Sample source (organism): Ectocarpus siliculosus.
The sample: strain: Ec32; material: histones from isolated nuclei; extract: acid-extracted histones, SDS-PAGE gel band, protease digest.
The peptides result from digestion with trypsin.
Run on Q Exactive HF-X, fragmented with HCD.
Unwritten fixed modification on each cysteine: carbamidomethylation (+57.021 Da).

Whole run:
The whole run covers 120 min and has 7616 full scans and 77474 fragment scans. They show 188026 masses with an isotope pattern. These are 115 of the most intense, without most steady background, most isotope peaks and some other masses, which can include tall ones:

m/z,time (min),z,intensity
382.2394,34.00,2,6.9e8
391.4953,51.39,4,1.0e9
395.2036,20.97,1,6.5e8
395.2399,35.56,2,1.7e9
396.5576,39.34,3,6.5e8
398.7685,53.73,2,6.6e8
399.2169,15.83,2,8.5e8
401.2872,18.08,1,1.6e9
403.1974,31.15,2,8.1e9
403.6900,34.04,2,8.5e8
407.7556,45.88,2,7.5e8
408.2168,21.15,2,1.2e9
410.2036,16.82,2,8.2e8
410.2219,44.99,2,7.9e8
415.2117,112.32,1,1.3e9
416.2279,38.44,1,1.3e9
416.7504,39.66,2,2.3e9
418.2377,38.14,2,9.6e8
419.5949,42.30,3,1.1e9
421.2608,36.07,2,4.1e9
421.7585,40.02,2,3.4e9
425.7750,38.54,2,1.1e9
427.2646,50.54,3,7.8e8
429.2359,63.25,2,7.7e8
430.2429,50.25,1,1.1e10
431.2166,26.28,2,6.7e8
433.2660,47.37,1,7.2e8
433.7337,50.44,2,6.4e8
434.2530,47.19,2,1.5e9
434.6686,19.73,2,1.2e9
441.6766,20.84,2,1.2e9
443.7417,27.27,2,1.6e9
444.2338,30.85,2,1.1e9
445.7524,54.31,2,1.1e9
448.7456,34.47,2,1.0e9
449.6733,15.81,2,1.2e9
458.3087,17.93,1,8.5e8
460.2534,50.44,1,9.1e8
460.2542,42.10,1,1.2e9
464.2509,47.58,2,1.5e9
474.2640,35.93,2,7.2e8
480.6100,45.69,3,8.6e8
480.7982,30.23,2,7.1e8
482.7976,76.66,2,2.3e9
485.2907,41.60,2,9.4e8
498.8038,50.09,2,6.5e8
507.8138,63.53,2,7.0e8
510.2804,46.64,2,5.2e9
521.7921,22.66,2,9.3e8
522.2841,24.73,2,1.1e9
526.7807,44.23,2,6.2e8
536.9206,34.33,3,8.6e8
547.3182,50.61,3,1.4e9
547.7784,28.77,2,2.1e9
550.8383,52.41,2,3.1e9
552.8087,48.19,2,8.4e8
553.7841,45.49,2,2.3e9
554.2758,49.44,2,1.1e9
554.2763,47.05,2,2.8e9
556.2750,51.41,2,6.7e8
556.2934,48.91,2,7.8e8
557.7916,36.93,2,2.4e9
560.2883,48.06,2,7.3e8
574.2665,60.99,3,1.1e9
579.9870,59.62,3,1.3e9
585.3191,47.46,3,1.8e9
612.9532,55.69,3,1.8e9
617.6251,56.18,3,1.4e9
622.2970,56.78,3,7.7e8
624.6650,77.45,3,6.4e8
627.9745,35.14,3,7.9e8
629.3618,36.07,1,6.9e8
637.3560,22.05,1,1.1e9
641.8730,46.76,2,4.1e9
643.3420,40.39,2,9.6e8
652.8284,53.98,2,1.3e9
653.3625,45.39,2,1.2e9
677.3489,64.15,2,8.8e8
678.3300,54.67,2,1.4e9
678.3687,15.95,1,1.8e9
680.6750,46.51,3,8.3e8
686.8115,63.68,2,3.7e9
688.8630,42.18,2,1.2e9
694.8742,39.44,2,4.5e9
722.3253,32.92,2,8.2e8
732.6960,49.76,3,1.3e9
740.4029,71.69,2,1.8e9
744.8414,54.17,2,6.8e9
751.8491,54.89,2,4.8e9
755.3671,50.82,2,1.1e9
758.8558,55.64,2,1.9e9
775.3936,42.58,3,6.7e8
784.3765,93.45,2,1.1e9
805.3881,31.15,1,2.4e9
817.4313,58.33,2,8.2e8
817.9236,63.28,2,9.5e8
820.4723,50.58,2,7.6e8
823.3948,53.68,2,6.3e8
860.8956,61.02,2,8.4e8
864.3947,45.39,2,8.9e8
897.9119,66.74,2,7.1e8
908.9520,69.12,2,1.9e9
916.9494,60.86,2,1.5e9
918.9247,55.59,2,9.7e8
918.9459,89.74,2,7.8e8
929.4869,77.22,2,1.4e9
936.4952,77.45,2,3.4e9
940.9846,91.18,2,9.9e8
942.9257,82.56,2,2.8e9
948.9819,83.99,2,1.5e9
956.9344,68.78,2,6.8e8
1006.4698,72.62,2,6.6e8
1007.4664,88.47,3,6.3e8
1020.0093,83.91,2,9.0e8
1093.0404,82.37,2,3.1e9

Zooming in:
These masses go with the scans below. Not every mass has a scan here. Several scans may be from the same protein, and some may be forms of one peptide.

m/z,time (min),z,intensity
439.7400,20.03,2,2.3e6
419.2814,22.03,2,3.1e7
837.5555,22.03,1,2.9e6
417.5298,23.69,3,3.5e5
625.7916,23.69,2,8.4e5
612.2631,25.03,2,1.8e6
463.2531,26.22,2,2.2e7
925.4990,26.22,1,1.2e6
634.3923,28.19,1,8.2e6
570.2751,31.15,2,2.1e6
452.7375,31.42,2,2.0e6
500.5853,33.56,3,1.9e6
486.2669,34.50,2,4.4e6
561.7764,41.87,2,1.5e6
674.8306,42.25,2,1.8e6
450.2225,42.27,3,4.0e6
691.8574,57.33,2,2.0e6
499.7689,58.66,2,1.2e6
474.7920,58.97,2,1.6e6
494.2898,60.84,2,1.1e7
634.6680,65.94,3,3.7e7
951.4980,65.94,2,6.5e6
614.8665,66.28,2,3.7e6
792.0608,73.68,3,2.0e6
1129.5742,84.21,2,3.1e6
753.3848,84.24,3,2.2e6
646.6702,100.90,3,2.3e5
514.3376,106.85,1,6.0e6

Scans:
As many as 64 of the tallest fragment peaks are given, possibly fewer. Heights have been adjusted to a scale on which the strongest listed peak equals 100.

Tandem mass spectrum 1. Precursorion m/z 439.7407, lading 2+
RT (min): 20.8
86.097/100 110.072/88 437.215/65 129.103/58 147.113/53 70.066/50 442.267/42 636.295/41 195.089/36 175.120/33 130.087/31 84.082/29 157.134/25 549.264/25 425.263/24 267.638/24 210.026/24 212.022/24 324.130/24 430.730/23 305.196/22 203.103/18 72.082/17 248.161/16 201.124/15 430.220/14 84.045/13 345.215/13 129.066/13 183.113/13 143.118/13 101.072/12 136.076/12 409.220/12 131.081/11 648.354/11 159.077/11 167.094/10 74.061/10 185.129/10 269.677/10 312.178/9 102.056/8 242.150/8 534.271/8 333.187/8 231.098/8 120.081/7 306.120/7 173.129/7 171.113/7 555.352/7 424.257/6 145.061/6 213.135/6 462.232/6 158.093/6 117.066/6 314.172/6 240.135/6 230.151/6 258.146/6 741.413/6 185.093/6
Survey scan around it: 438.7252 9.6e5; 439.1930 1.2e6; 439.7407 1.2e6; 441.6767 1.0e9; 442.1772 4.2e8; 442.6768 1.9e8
Top candidate: HGEIPPTK - 99%
Fragment annotation: 70.066 [imm P] | 74.061 [imm T] | 84.045 [imm E-18] | 84.082 [imm K-17] | 86.097 [imm L/I] | 102.056 [imm E] | 110.072 [imm H] | 129.103 [y1-18] | 130.087 [y1-17] | 147.113 [y1] | 167.094 [a2] | 195.089 [b2] | 230.151 [y2-18] | 248.161 [y2] | 267.638 [b5(2+)] | 306.120 [b3-18] | 324.130 [b3] | 345.215 [y3] | 409.220 [a4] | 424.257 [y4-18] | 437.215 [b4] | 442.267 [y4] | 534.271 [b5] | 555.352 [y5] | 741.413 [y7]

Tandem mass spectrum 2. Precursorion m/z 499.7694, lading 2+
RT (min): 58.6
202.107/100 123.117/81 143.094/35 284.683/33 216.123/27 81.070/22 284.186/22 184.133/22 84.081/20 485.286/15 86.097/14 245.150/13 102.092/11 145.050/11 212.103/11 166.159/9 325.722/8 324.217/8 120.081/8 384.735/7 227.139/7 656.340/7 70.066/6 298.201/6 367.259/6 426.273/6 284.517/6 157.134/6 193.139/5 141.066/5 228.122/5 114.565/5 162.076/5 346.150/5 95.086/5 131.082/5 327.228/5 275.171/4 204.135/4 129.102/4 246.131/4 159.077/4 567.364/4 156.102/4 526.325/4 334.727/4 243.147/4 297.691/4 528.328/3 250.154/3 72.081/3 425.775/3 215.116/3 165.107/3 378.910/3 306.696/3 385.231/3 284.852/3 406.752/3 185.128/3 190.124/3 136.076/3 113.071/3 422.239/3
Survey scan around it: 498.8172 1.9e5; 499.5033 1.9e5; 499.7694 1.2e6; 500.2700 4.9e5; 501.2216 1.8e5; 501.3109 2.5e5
Top candidate: GTAISFFAGK - 90%
Fragment annotation: 84.081 [imm K-17] | 86.097 [imm L/I] | 120.081 [imm F] | 129.102 [y1-18] | 131.082 [a2] | 141.066 [b2-18] | 159.077 [b2] | 204.135 [y2] | 212.103 [b3-18] | 275.171 [y3] | 422.239 [y4] | 656.340 [y6]

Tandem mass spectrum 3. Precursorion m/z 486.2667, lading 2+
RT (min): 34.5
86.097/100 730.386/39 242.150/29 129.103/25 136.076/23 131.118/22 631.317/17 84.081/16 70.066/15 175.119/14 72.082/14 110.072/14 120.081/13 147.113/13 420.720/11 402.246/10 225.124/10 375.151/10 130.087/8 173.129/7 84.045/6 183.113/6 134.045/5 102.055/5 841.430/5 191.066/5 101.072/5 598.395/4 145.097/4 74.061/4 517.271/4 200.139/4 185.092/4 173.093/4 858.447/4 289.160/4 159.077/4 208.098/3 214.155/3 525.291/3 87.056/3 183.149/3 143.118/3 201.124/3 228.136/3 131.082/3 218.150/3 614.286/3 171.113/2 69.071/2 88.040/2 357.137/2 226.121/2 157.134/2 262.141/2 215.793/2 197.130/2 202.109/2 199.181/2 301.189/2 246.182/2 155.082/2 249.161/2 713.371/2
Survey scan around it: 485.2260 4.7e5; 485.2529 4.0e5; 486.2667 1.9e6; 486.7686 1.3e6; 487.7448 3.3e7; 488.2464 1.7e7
Top candidate: IQVNDLNR - 99%
Fragment annotation: 72.082 [imm V] | 84.045 [imm Q-17] | 86.097 [imm L/I] | 87.056 [imm N] | 88.040 [imm D] | 101.072 [imm Q] | 175.119 [y1] | 200.139 [QV-28 internal] | 214.155 [a2] | 225.124 [b2-17] | 228.136 [QV internal] | 242.150 [b2] | 289.160 [y2] | 402.246 [y3] | 420.720 [y7-18(2+)] | 517.271 [y4] | 614.286 [y5-17] | 631.317 [y5] | 730.386 [y6] | 858.447 [y7]

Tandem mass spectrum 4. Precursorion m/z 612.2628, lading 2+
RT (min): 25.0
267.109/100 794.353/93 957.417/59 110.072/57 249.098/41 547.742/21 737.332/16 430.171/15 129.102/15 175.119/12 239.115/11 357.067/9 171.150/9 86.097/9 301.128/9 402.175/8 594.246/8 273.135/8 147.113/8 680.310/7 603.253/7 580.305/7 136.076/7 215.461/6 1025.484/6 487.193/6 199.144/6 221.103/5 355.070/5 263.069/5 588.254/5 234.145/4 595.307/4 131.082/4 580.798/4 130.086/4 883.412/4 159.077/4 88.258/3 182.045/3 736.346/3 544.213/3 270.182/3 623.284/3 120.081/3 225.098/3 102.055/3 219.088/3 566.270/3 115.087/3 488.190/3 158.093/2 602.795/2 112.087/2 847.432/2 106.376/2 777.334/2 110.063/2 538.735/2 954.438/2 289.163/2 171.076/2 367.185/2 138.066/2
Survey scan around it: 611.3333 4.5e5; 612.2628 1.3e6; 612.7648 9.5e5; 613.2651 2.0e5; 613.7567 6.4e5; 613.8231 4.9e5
Top candidate: (ac)-SHYGGGGGGYGGR - 99%
Fragment annotation: 102.055 [a1] | 110.072 [imm H] | 112.087 [imm R-17] | 136.076 [imm Y] | 158.093 [y1-17] | 175.119 [y1] | 239.115 [a2] | 249.098 [b2-18] | 267.109 [b2] | 273.135 [HY-28 internal] | 289.163 [y3] | 301.128 [HY internal] | 402.175 [a3] | 430.171 [b3] | 487.193 [b4] | 544.213 [b5] | 547.742 [y12(2+)] | 566.270 [y6] | 603.253 [parent-18(2+)] | 623.284 [y7] | 680.310 [y8] | 737.332 [y9] | 777.334 [y10-17] | 794.353 [y10] | 957.417 [y11]

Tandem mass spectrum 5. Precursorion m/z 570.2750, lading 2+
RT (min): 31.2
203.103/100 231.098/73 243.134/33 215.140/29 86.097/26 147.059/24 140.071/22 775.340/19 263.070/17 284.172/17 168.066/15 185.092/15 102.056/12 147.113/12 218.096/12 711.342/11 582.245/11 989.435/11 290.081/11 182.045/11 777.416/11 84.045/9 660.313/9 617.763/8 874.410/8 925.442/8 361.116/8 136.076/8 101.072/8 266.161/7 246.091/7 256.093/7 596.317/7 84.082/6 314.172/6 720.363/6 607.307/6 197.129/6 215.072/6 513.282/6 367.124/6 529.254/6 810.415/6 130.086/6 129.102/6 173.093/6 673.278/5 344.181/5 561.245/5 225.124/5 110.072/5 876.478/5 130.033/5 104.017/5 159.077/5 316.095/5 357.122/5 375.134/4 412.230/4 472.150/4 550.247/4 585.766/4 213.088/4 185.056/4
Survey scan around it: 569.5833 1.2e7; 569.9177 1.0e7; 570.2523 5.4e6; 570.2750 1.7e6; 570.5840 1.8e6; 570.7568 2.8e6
Top candidate: DM(ox)VGISATGSGK with an M+1 precursor - 70%
Fragment annotation: 84.082 [imm K-17] | 86.097 [imm L/I] | 129.102 [y1-18] | 130.086 [y1-17] | 147.113 [y1] | 263.070 [b2] | 607.307 [y7] | 777.416 [y9] | 876.478 [y10]

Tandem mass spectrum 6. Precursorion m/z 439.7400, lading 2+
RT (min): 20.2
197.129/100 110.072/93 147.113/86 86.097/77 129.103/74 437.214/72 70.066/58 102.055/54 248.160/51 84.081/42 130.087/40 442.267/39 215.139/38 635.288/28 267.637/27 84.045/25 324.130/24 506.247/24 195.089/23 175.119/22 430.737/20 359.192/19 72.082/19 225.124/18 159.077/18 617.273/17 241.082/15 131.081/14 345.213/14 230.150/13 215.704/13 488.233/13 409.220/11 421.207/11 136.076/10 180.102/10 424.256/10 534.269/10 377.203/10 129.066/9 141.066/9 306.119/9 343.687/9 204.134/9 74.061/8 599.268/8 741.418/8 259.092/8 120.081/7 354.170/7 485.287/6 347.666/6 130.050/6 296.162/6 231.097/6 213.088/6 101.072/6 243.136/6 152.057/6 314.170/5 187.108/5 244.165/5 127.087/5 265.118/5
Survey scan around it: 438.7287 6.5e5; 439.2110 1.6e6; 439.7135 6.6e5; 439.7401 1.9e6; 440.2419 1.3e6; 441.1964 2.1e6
Same precursor as scan 1. Recurring here: that scan's b4, b5, b5(2+), y1, y2, y3, y4 and y7.
Top candidate: HGEIPPTK - 99%
Fragment annotation: 70.066 [imm P] | 74.061 [imm T] | 84.045 [imm E-18] | 84.081 [imm K-17] | 86.097 [imm L/I] | 102.055 [imm E] | 110.072 [imm H] | 129.103 [y1-18] | 130.087 [y1-17] | 147.113 [y1] | 195.089 [b2] | 215.139 [EI-28 internal] | 225.124 [EI-18 internal] | 230.150 [y2-18] | 243.136 [EI internal] | 248.160 [y2] | 267.637 [b5(2+)] | 296.162 [PPT internal] | 306.119 [b3-18] | 324.130 [b3] | 345.213 [y3] | 409.220 [a4] | 424.256 [y4-18] | 430.737 [parent-18(2+)] | 437.214 [b4] | 442.267 [y4] | 534.269 [b5] | 741.418 [y7]

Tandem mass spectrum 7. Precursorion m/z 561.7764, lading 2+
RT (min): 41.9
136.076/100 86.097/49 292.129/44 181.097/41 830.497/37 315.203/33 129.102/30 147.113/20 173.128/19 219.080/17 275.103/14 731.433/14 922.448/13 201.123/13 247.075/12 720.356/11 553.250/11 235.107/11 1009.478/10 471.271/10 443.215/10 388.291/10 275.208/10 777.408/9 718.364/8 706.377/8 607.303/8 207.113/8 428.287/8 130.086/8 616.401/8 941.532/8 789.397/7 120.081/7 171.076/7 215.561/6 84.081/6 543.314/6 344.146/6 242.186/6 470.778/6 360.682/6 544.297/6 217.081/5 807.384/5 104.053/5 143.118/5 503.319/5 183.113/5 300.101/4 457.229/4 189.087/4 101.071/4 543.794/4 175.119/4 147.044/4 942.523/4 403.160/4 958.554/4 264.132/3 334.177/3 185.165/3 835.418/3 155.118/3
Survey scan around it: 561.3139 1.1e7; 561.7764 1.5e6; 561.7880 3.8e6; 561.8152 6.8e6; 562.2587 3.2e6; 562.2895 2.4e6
Top candidate: DMVGISATGSGK - 90%
Fragment annotation: 84.081 [imm K-17] | 86.097 [imm L/I] | 104.053 [imm M] | 129.102 [y1-18] | 130.086 [y1-17] | 147.113 [y1] | 219.080 [a2] | 247.075 [b2] | 403.160 [b4] | 607.303 [y7] | 777.408 [y9]
Likely co-fragmented peptide: YQVDIDLKK (2+), giving 275.208 [y2] | 292.129 [b2] | 388.291 [y3] | 503.319 [y4] | 616.401 [y5] | 731.433 [y6] | 830.497 [y7] | 958.554 [y8]

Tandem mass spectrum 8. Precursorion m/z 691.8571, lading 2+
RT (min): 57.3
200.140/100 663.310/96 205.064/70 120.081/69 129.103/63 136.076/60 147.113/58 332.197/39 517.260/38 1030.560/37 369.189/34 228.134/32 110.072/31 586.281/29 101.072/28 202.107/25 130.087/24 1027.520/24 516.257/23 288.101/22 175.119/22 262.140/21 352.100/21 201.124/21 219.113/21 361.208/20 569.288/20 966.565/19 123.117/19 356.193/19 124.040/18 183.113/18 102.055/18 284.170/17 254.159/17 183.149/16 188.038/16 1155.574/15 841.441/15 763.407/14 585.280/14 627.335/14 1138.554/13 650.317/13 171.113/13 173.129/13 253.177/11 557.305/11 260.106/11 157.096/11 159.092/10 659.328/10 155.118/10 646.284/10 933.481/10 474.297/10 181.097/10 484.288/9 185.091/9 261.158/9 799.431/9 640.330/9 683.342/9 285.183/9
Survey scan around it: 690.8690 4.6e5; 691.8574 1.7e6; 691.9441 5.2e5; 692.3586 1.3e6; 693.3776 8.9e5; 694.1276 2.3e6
Top candidate: NIQWDLESLHK - 99%
Fragment annotation: 101.072 [imm Q] | 102.055 [imm E] | 110.072 [imm H] | 129.103 [y1-18] | 130.087 [y1-17] | 147.113 [y1] | 159.092 [imm W] | 200.140 [a2] | 228.134 [b2] | 284.170 [y2] | 356.193 [b3] | 484.288 [y4] | 569.288 [y9-18(2+)] | 683.342 [parent-17(2+)] | 841.441 [y7] | 1027.520 [y8] | 1138.554 [y9-17] | 1155.574 [y9]

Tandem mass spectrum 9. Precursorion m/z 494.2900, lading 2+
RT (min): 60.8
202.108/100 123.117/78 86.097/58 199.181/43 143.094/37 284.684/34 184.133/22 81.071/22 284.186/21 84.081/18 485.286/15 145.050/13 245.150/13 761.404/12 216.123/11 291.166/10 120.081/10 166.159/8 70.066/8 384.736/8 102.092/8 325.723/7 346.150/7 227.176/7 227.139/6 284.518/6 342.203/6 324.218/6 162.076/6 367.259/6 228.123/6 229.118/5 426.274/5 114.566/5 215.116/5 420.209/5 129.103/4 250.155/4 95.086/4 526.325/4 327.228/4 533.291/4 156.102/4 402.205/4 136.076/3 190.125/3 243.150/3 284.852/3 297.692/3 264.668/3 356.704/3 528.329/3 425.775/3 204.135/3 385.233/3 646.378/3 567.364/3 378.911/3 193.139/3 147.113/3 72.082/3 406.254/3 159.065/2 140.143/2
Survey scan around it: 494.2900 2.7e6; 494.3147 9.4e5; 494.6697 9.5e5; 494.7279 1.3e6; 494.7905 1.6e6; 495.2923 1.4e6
Top candidate: LIDLLESGK - 99%
Fragment annotation: 84.081 [imm K-17] | 86.097 [imm L/I] | 129.103 [y1-18] | 147.113 [y1] | 199.181 [a2] | 204.135 [y2] | 227.176 [b2] | 291.166 [y3] | 342.203 [b3] | 420.209 [y4] | 485.286 [parent-18(2+)] | 533.291 [y5] | 646.378 [y6] | 761.404 [y7]

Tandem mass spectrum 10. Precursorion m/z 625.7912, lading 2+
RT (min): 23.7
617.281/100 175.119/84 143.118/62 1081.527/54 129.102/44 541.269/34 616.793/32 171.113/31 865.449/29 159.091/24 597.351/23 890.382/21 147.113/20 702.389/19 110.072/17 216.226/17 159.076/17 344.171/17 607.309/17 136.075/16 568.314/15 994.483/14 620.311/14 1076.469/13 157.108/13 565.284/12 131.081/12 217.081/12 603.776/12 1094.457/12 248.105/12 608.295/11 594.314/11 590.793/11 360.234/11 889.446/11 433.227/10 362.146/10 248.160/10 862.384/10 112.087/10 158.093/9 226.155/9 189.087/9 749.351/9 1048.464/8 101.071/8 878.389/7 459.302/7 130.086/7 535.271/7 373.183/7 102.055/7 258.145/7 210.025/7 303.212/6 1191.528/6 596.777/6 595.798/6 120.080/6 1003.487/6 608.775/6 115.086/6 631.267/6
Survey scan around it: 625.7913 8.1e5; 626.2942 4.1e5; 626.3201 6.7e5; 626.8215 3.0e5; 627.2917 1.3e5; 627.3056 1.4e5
Top candidate: RSEEETSAWR - 99%
Fragment annotation: 102.055 [imm E] | 112.087 [imm R-17] | 157.108 [y1-18] | 158.093 [y1-17] | 159.091 [imm W] | 175.119 [y1] | 344.171 [y2-17] | 373.183 [b3] | 616.793 [parent-18(2+)] | 617.281 [parent-17(2+)] | 620.311 [y5] | 631.267 [b5] | 749.351 [y6] | 862.384 [a8] | 878.389 [y7] | 890.382 [b8] | 1048.464 [a9] | 1076.469 [b9] | 1094.457 [y9]

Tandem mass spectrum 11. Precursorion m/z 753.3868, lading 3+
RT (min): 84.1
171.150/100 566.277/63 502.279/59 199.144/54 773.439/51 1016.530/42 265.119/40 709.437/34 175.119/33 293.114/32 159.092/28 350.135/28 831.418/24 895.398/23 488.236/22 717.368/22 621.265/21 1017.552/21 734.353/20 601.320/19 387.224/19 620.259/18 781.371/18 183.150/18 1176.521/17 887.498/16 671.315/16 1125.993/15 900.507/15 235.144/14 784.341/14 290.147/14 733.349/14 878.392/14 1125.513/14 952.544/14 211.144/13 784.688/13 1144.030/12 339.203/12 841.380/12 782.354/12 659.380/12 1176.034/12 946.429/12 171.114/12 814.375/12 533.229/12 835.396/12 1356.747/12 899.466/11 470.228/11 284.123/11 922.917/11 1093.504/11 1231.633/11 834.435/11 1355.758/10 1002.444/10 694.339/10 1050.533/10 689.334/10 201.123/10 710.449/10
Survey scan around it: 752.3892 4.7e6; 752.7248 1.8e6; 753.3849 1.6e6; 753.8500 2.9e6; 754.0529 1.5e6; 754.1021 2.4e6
Top candidate: QGFSAPTPIQSQGWPM(ox)ALLGR - 90%
Fragment annotation: 159.092 [imm W] | 175.119 [y1] | 387.224 [y7(2+)] | 671.315 [b7-18] | 689.334 [b7] | 709.437 [y7-64] | 773.439 [y7] | 899.466 [b9] | 952.544 [y9-64] | 1231.633 [y11]

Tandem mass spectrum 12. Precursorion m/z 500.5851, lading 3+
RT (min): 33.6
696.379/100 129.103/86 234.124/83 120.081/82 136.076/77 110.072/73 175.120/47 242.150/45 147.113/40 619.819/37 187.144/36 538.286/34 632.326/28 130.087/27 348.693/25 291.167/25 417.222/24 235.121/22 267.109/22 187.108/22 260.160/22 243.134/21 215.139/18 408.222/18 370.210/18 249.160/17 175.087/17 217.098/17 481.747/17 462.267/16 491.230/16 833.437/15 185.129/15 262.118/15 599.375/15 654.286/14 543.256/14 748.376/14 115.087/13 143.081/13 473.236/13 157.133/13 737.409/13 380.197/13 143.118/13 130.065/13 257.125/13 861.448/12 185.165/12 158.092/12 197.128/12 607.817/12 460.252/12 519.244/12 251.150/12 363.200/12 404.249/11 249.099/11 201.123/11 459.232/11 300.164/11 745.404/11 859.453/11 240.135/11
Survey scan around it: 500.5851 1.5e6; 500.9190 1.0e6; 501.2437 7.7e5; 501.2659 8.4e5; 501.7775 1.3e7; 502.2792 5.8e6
Top candidate: NFYIEHPHVTSR - 99%
Fragment annotation: 110.072 [imm H] | 120.081 [imm F] | 136.076 [imm Y] | 158.092 [y1-17] | 175.120 [y1] | 201.123 [VT internal] | 215.139 [IE-28 internal] | 234.124 [a2] | 235.121 [HP internal] | 243.134 [IE internal] | 249.099 [EH-18 internal] | 262.118 [b2] | 267.109 [EH internal] | 300.164 [y5(2+)] | 348.693 [y6(2+)] | 363.200 [y3] | 408.222 [y7-18(2+)] | 417.222 [y7(2+)] | 462.267 [y4] | 481.747 [y8(2+)] | 538.286 [y9(2+)] | 543.256 [YIEH internal] | 619.819 [y10(2+)] | 696.379 [y6] | 833.437 [y7]

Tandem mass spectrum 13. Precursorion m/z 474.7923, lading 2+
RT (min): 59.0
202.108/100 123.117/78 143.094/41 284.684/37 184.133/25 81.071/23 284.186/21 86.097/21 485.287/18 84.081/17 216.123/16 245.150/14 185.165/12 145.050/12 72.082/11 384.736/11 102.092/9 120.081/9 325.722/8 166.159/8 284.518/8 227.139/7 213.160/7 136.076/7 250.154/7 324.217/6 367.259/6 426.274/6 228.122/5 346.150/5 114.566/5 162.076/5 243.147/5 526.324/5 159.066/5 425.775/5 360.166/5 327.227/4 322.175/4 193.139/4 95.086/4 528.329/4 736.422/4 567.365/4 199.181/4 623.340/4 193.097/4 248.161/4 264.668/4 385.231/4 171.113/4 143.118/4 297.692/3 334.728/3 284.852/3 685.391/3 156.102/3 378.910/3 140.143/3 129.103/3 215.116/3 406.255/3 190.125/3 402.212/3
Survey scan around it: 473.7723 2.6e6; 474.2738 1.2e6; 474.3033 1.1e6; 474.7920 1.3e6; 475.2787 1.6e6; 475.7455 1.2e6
Top candidate: no confident match

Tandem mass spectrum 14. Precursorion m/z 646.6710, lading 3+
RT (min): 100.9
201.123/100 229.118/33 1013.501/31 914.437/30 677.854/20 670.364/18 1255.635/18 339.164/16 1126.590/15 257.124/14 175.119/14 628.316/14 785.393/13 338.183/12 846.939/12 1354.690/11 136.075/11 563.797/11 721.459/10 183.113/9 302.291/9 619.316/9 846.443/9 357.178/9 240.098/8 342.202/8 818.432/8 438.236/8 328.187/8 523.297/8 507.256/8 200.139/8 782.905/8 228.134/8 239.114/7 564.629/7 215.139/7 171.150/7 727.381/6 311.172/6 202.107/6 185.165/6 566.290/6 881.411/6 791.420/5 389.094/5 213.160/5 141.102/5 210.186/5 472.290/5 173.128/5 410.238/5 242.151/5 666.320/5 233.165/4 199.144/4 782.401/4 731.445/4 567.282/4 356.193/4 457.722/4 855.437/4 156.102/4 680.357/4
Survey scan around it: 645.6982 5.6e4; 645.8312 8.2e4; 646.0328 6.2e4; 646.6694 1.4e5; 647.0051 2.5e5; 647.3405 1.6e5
Top candidate: DIQQVVEIVEDFGKYR - 99%
Fragment annotation: 136.075 [imm Y] | 171.150 [VV-28 internal] | 175.119 [y1] | 185.165 [IV-28 internal] | 199.144 [VV internal] | 200.139 [QV-28 internal] | 201.123 [a2] | 213.160 [IV internal] | 228.134 [QV internal] | 229.118 [b2] | 242.151 [IQ internal] | 257.124 [QQ internal] | 328.187 [VVE internal] | 338.183 [y2] | 339.164 [b3-18] | 342.202 [VEI internal] | 356.193 [QQV internal] | 357.178 [b3] | 457.722 [y7(2+)] | 507.256 [y8(2+)] | 523.297 [y4] | 563.797 [y9(2+)] | 566.290 [b5-18] | 567.282 [b5-17] | 619.316 [y10-18(2+)] | 628.316 [y10(2+)] | 670.364 [y5] | 677.854 [y11(2+)] | 727.381 [y12(2+)] | 782.401 [y13-18(2+)] | 782.905 [y13-17(2+)] | 785.393 [y6] | 791.420 [y13(2+)] | 846.443 [y14-18(2+)] | 846.939 [y14-17(2+)] | 855.437 [y14(2+)] | 914.437 [y7] | 1013.501 [y8] | 1126.590 [y9] | 1255.635 [y10] | 1354.690 [y11]

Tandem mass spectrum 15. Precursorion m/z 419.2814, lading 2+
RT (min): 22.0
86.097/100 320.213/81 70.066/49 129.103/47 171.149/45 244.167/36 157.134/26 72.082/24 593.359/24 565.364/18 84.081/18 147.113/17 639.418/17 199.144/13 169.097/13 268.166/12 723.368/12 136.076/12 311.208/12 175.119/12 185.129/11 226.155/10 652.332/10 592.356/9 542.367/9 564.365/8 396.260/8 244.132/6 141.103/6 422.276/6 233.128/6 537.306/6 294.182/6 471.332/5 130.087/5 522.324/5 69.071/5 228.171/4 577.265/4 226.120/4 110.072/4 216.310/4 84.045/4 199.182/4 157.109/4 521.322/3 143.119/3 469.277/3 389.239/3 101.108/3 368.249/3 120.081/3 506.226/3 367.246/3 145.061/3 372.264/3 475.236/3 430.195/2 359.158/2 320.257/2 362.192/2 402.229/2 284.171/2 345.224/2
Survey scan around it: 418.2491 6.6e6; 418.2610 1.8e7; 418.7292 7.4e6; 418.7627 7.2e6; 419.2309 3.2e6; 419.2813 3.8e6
Top candidate: VVPAVKPK - 99%
Fragment annotation: 70.066 [imm P] | 72.082 [imm V] | 84.081 [imm K-17] | 101.108 [imm K] | 129.103 [y1-18] | 130.087 [y1-17] | 147.113 [y1] | 171.149 [a2] | 199.144 [b2] | 226.155 [y2-18] | 244.167 [y2] | 268.166 [VPA internal] | 320.213 [y6(2+)] | 372.264 [y3] | 396.260 [PAVK internal] | 471.332 [y4] | 542.367 [y5] | 639.418 [y6]

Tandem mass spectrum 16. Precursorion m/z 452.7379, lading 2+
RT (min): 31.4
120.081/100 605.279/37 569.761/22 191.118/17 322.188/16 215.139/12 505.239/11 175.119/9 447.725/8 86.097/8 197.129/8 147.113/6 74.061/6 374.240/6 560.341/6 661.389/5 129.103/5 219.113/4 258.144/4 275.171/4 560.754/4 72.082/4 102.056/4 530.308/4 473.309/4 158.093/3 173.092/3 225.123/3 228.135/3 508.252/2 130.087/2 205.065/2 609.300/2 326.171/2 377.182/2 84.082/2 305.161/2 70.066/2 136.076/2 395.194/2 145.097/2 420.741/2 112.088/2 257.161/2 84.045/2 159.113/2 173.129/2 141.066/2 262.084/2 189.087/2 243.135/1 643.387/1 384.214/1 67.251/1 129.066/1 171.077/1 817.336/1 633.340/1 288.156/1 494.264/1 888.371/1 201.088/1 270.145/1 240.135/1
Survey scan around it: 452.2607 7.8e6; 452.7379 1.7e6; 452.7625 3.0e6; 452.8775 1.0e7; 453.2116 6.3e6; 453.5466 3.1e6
Top candidate: M(ox)GGLGANLR - 90%
Fragment annotation: 86.097 [imm L/I] | 112.088 [imm R-17] | 141.066 [b2-64] | 158.093 [y1-17] | 175.119 [y1] | 205.065 [b2] | 262.084 [b3] | 420.741 [parent-64(2+)] | 530.308 [y5] | 643.387 [y6]

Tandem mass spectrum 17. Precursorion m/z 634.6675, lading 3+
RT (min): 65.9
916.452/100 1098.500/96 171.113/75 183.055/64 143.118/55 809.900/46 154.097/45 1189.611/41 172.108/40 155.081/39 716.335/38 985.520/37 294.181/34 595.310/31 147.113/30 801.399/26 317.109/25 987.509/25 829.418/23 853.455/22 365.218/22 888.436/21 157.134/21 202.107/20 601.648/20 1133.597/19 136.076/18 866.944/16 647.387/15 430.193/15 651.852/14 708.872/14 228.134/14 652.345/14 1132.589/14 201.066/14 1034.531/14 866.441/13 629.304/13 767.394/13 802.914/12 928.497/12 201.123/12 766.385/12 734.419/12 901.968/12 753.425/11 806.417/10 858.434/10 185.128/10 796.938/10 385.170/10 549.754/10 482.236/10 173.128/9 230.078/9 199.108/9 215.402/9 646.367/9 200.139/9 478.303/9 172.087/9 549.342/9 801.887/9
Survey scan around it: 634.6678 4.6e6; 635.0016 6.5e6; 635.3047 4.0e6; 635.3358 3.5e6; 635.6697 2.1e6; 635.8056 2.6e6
Top candidate: VAISDNLGFGGHNAALAFK - 99%
Fragment annotation: 143.118 [a2] | 147.113 [y1] | 171.113 [b2] | 294.181 [y2] | 317.109 [SDN internal] | 365.218 [y3] | 430.193 [ISDN internal] | 478.303 [y4] | 549.342 [y5] | 595.310 [y12(2+)] | 601.648 [y18(3+)] | 651.852 [y13(2+)] | 708.872 [y14(2+)] | 734.419 [y7] | 766.385 [y15(2+)] | 809.900 [y16(2+)] | 866.441 [y17(2+)] | 866.944 [y17(2+) M+1] | 901.968 [y18(2+)] | 928.497 [y9] | 985.520 [y10] | 1132.589 [y11] | 1133.597 [y11 M+1] | 1189.611 [y12]

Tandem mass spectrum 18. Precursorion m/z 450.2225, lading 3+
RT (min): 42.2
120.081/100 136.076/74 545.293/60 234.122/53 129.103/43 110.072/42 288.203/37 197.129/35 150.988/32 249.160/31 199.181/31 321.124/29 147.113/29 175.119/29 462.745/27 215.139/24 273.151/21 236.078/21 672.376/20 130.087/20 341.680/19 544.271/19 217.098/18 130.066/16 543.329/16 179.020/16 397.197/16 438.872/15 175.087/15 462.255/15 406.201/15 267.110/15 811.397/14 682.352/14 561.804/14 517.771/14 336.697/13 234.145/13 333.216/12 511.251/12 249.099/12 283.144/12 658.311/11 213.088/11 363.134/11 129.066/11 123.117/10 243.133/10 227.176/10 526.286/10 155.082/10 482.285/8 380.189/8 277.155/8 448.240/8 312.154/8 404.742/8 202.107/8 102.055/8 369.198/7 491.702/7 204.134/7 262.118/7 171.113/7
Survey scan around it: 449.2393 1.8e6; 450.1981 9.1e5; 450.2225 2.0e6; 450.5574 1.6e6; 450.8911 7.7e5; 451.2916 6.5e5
Top candidate: NFYIEHPDVSK - 99%
Fragment annotation: 102.055 [imm E] | 110.072 [imm H] | 120.081 [imm F] | 129.103 [y1-18] | 130.087 [y1-17] | 136.076 [imm Y] | 147.113 [y1] | 213.088 [PD internal] | 215.139 [IE-28 internal] | 234.122 [a2] | 234.145 [y2] | 243.133 [IE internal] | 249.099 [EH-18 internal] | 249.160 [YI-28 internal] | 262.118 [b2] | 267.110 [EH internal] | 273.151 [y5(2+)] | 277.155 [YI internal] | 312.154 [PDV internal] | 333.216 [y3] | 341.680 [y6(2+)] | 397.197 [y7-18(2+)] | 406.201 [y7(2+)] | 448.240 [y4] | 462.745 [y8(2+)] | 544.271 [y9(2+)] | 545.293 [y5] | 682.352 [y6] | 811.397 [y7]

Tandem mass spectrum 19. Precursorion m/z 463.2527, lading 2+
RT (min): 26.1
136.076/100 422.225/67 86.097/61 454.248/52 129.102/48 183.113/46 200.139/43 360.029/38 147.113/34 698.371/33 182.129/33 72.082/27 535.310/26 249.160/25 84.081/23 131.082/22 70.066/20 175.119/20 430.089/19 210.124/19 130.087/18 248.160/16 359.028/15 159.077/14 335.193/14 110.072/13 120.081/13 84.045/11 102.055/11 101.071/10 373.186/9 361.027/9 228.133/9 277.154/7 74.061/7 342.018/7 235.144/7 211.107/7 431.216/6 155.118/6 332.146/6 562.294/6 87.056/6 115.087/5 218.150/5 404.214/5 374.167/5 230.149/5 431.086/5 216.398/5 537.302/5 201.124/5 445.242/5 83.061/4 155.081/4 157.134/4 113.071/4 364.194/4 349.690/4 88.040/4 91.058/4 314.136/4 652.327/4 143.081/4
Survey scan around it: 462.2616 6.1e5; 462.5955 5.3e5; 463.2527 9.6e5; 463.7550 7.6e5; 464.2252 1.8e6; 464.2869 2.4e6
Top candidate: QVYISSTK - 99%
Fragment annotation: 72.082 [imm V] | 74.061 [imm T] | 84.045 [imm Q-17] | 84.081 [imm K-17] | 86.097 [imm L/I] | 101.071 [a1] | 129.102 [y1-18] | 130.087 [y1-17] | 136.076 [imm Y] | 147.113 [y1] | 183.113 [IS-18 internal] | 200.139 [a2] | 201.124 [IS internal] | 210.124 [b2-18] | 211.107 [b2-17] | 228.133 [b2] | 230.149 [y2-18] | 248.160 [y2] | 249.160 [YI-28 internal] | 277.154 [YI internal] | 335.193 [y3] | 349.690 [y6(2+)] | 373.186 [b3-18] | 374.167 [b3-17] | 404.214 [y4-18] | 422.225 [y4] | 454.248 [parent-18(2+)] | 535.310 [y5] | 698.371 [y6]

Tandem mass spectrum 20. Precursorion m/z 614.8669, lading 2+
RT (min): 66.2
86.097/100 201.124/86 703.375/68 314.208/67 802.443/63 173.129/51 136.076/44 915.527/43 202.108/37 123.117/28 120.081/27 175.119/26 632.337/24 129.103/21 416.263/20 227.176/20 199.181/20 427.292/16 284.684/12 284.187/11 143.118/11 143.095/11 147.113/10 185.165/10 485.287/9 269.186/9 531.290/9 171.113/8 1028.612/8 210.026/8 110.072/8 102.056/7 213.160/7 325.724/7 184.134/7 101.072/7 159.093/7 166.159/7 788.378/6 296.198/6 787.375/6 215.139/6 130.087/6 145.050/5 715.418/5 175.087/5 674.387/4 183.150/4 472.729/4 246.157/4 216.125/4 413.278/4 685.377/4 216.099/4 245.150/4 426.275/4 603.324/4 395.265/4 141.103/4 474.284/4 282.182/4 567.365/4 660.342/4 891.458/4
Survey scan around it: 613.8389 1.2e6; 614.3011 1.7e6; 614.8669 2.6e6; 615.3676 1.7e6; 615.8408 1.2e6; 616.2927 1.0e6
Top candidate: SLILVATDVAAR - 99%
Fragment annotation: 86.097 [imm L/I] | 143.118 [VA-28 internal] | 171.113 [VA internal] | 173.129 [a2] | 175.119 [y1] | 185.165 [LV-28 internal] | 199.181 [LI-28 internal] | 201.124 [b2] | 213.160 [LV internal] | 227.176 [LI internal] | 246.157 [y2] | 296.198 [b3-18] | 314.208 [b3] | 416.263 [y4] | 427.292 [b4] | 531.290 [y5] | 632.337 [y6] | 703.375 [y7] | 802.443 [y8] | 915.527 [y9] | 1028.612 [y10]

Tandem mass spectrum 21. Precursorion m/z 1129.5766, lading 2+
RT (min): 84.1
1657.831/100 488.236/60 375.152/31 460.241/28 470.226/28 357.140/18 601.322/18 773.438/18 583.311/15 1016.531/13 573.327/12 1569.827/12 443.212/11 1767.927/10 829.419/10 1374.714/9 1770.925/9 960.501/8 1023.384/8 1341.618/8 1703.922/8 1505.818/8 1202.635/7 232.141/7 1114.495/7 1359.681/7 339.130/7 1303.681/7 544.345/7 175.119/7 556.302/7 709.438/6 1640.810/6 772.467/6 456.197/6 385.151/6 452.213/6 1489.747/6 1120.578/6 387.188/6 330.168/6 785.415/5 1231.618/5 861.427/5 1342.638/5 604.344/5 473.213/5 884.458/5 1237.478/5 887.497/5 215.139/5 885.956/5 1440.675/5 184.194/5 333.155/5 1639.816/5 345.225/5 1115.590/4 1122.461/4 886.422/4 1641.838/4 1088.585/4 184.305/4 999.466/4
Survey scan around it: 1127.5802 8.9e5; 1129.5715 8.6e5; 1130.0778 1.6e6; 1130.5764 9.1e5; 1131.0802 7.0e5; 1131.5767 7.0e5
The same neutral mass as scan 11, in a different charge state and at about the same time. Shared peaks include that scan's y1, y7 and y11.
Top candidate: QGFSAPTPIQSQGWPM(ox)ALLGR - 99%
Fragment annotation: 175.119 [y1] | 232.141 [y2] | 333.155 [b3] | 345.225 [y3] | 473.213 [b5-18] | 709.438 [y7-64] | 773.438 [y7] | 785.415 [y14(2+)] | 884.458 [y16(2+)] | 1016.531 [y9] | 1120.578 [parent-18(2+)] | 1231.618 [y11] | 1342.638 [y12-17] | 1359.681 [y12] | 1505.818 [y14-64] | 1569.827 [y14] | 1703.922 [y16-64] | 1767.927 [y16]

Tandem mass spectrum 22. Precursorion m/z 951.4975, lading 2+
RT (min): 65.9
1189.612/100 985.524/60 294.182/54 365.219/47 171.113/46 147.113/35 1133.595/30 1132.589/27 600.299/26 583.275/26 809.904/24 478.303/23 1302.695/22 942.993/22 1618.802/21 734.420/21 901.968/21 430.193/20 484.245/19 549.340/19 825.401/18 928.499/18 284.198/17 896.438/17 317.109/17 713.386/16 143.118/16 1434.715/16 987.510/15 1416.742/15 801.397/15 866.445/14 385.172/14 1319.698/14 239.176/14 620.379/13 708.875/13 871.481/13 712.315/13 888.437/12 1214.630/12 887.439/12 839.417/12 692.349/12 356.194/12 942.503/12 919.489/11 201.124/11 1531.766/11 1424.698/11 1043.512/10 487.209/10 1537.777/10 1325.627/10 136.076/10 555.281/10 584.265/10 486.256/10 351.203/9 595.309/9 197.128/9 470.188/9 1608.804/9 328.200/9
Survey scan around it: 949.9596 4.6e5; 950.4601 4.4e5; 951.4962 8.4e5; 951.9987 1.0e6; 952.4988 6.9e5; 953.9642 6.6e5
The same neutral mass as scan 17, in a different charge state and at about the same time. The peaks in common include that scan's y10, y11, y12, y12(2+), y14(2+), y16(2+), y17(2+) and y18(2+).
Top candidate: VAISDNLGFGGHNAALAFK - 99%
Fragment annotation: 143.118 [a2] | 147.113 [y1] | 171.113 [b2] | 201.124 [IS internal] | 284.198 [b3] | 294.182 [y2] | 317.109 [SDN internal] | 365.219 [y3] | 430.193 [ISDN internal] | 478.303 [y4] | 486.256 [b5] | 549.340 [y5] | 583.275 [b6-17] | 595.309 [y12(2+)] | 600.299 [b6] | 620.379 [y6] | 708.875 [y14(2+)] | 713.386 [b7] | 734.420 [y7] | 801.397 [y16-17(2+)] | 809.904 [y16(2+)] | 866.445 [y17(2+)] | 871.481 [y8] | 901.968 [y18(2+)] | 928.499 [y9] | 942.993 [parent-17(2+)] | 985.524 [y10] | 1132.589 [y11] | 1133.595 [y11 M+1] | 1189.612 [y12] | 1302.695 [y13] | 1416.742 [y14] | 1424.698 [b15] | 1531.766 [y15] | 1537.777 [b16] | 1608.804 [b17] | 1618.802 [y16]

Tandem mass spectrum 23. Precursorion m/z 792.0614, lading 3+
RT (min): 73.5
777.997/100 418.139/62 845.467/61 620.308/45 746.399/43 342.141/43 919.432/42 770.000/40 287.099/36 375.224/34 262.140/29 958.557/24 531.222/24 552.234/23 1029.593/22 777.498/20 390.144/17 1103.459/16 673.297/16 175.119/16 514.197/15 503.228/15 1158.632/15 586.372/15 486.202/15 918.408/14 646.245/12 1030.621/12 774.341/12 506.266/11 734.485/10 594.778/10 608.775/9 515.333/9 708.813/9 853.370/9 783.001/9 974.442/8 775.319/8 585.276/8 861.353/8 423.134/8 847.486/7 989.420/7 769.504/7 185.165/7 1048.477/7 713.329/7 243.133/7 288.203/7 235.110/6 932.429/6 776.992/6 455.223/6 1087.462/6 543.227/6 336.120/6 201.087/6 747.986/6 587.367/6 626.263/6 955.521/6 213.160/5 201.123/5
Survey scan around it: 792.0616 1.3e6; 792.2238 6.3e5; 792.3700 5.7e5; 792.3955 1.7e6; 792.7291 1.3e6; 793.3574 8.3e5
Top candidate: SM(ox)M(ox)GHTLGAAGGLEAIVCAQVLR - 99%
Fragment annotation: 175.119 [y1] | 288.203 [y2] | 486.202 [b10-18(2+)] | 515.333 [y4] | 543.227 [b12-18(2+)] | 552.234 [b12(2+)] | 586.372 [y5] | 608.775 [b13(2+)] | 673.297 [b14(2+)] | 708.813 [b15(2+)] | 746.399 [y6] | 845.467 [y7] | 958.557 [y8] | 989.420 [b10] | 1029.593 [y9] | 1103.459 [b12] | 1158.632 [y10]

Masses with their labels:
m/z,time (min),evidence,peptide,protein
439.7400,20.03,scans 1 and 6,HGEIPPTK,KAS
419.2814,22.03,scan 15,VVPAVKPK,KAS
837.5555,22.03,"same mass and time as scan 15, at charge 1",VVPAVKPK,KAS
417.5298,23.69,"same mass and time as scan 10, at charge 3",RSEEETSAWR,RNA helicase (D7FGZ5)
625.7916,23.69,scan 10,RSEEETSAWR,RNA helicase (D7FGZ5)
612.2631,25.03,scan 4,(ac)-SHYGGGGGGYGGR,RNA helicase (D7FGZ5)
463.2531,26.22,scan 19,QVYISSTK,KAS
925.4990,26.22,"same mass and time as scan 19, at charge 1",QVYISSTK,KAS
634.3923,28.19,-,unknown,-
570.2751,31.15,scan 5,DM(ox)VGISATGSGK with an M+1 precursor (uncertain),"RNA helicase (D7FGZ5), if the peptide is right"
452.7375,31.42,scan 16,M(ox)GGLGANLR,RNA helicase (D7FGZ5)
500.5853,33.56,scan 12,NFYIEHPHVTSR,a variant or close relative of RNA helicase (D7FGZ5)
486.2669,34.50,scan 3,IQVNDLNR,RNA helicase (D7FGZ5)
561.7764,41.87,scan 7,DMVGISATGSGK,RNA helicase (D7FGZ5)
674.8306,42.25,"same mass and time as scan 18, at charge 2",NFYIEHPDVSK,RNA helicase (D7FGZ5)
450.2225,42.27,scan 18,NFYIEHPDVSK,RNA helicase (D7FGZ5)
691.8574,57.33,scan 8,NIQWDLESLHK,RNA helicase (D7FGZ5)
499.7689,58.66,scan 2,GTAISFFAGK,a variant or close relative of RNA helicase (D7FGZ5)
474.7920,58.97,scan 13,unknown,-
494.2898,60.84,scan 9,LIDLLESGK,RNA helicase (D7FGZ5)
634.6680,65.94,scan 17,VAISDNLGFGGHNAALAFK,KAS
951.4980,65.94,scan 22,VAISDNLGFGGHNAALAFK,KAS
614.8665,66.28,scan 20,SLILVATDVAAR,a variant or close relative of RNA helicase (D7FGZ5)
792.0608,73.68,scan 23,SM(ox)M(ox)GHTLGAAGGLEAIVCAQVLR,KAS
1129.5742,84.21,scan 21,QGFSAPTPIQSQGWPM(ox)ALLGR,RNA helicase (D7FGZ5)
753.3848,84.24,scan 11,QGFSAPTPIQSQGWPM(ox)ALLGR,RNA helicase (D7FGZ5)
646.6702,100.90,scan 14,DIQQVVEIVEDFGKYR,a variant or close relative of RNA helicase (D7FGZ5)
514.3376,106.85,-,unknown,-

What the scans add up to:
- Scans 1, 6, 15, 17, 19, 22 and 23: 5 peptides of Nodulation protein E (KAS, D8LRQ2). These scans cover residues 400-438 and 459-485 of its 489 residues.
- Scans 2, 3, 4, 7, 8, 9, 10, 11, 12, 14, 16, 18, 20 and 21: 13 peptides of RNA helicase (Esi_0104_0010, D7FGZ5) or of its close relatives. Scan 5 may belong here too.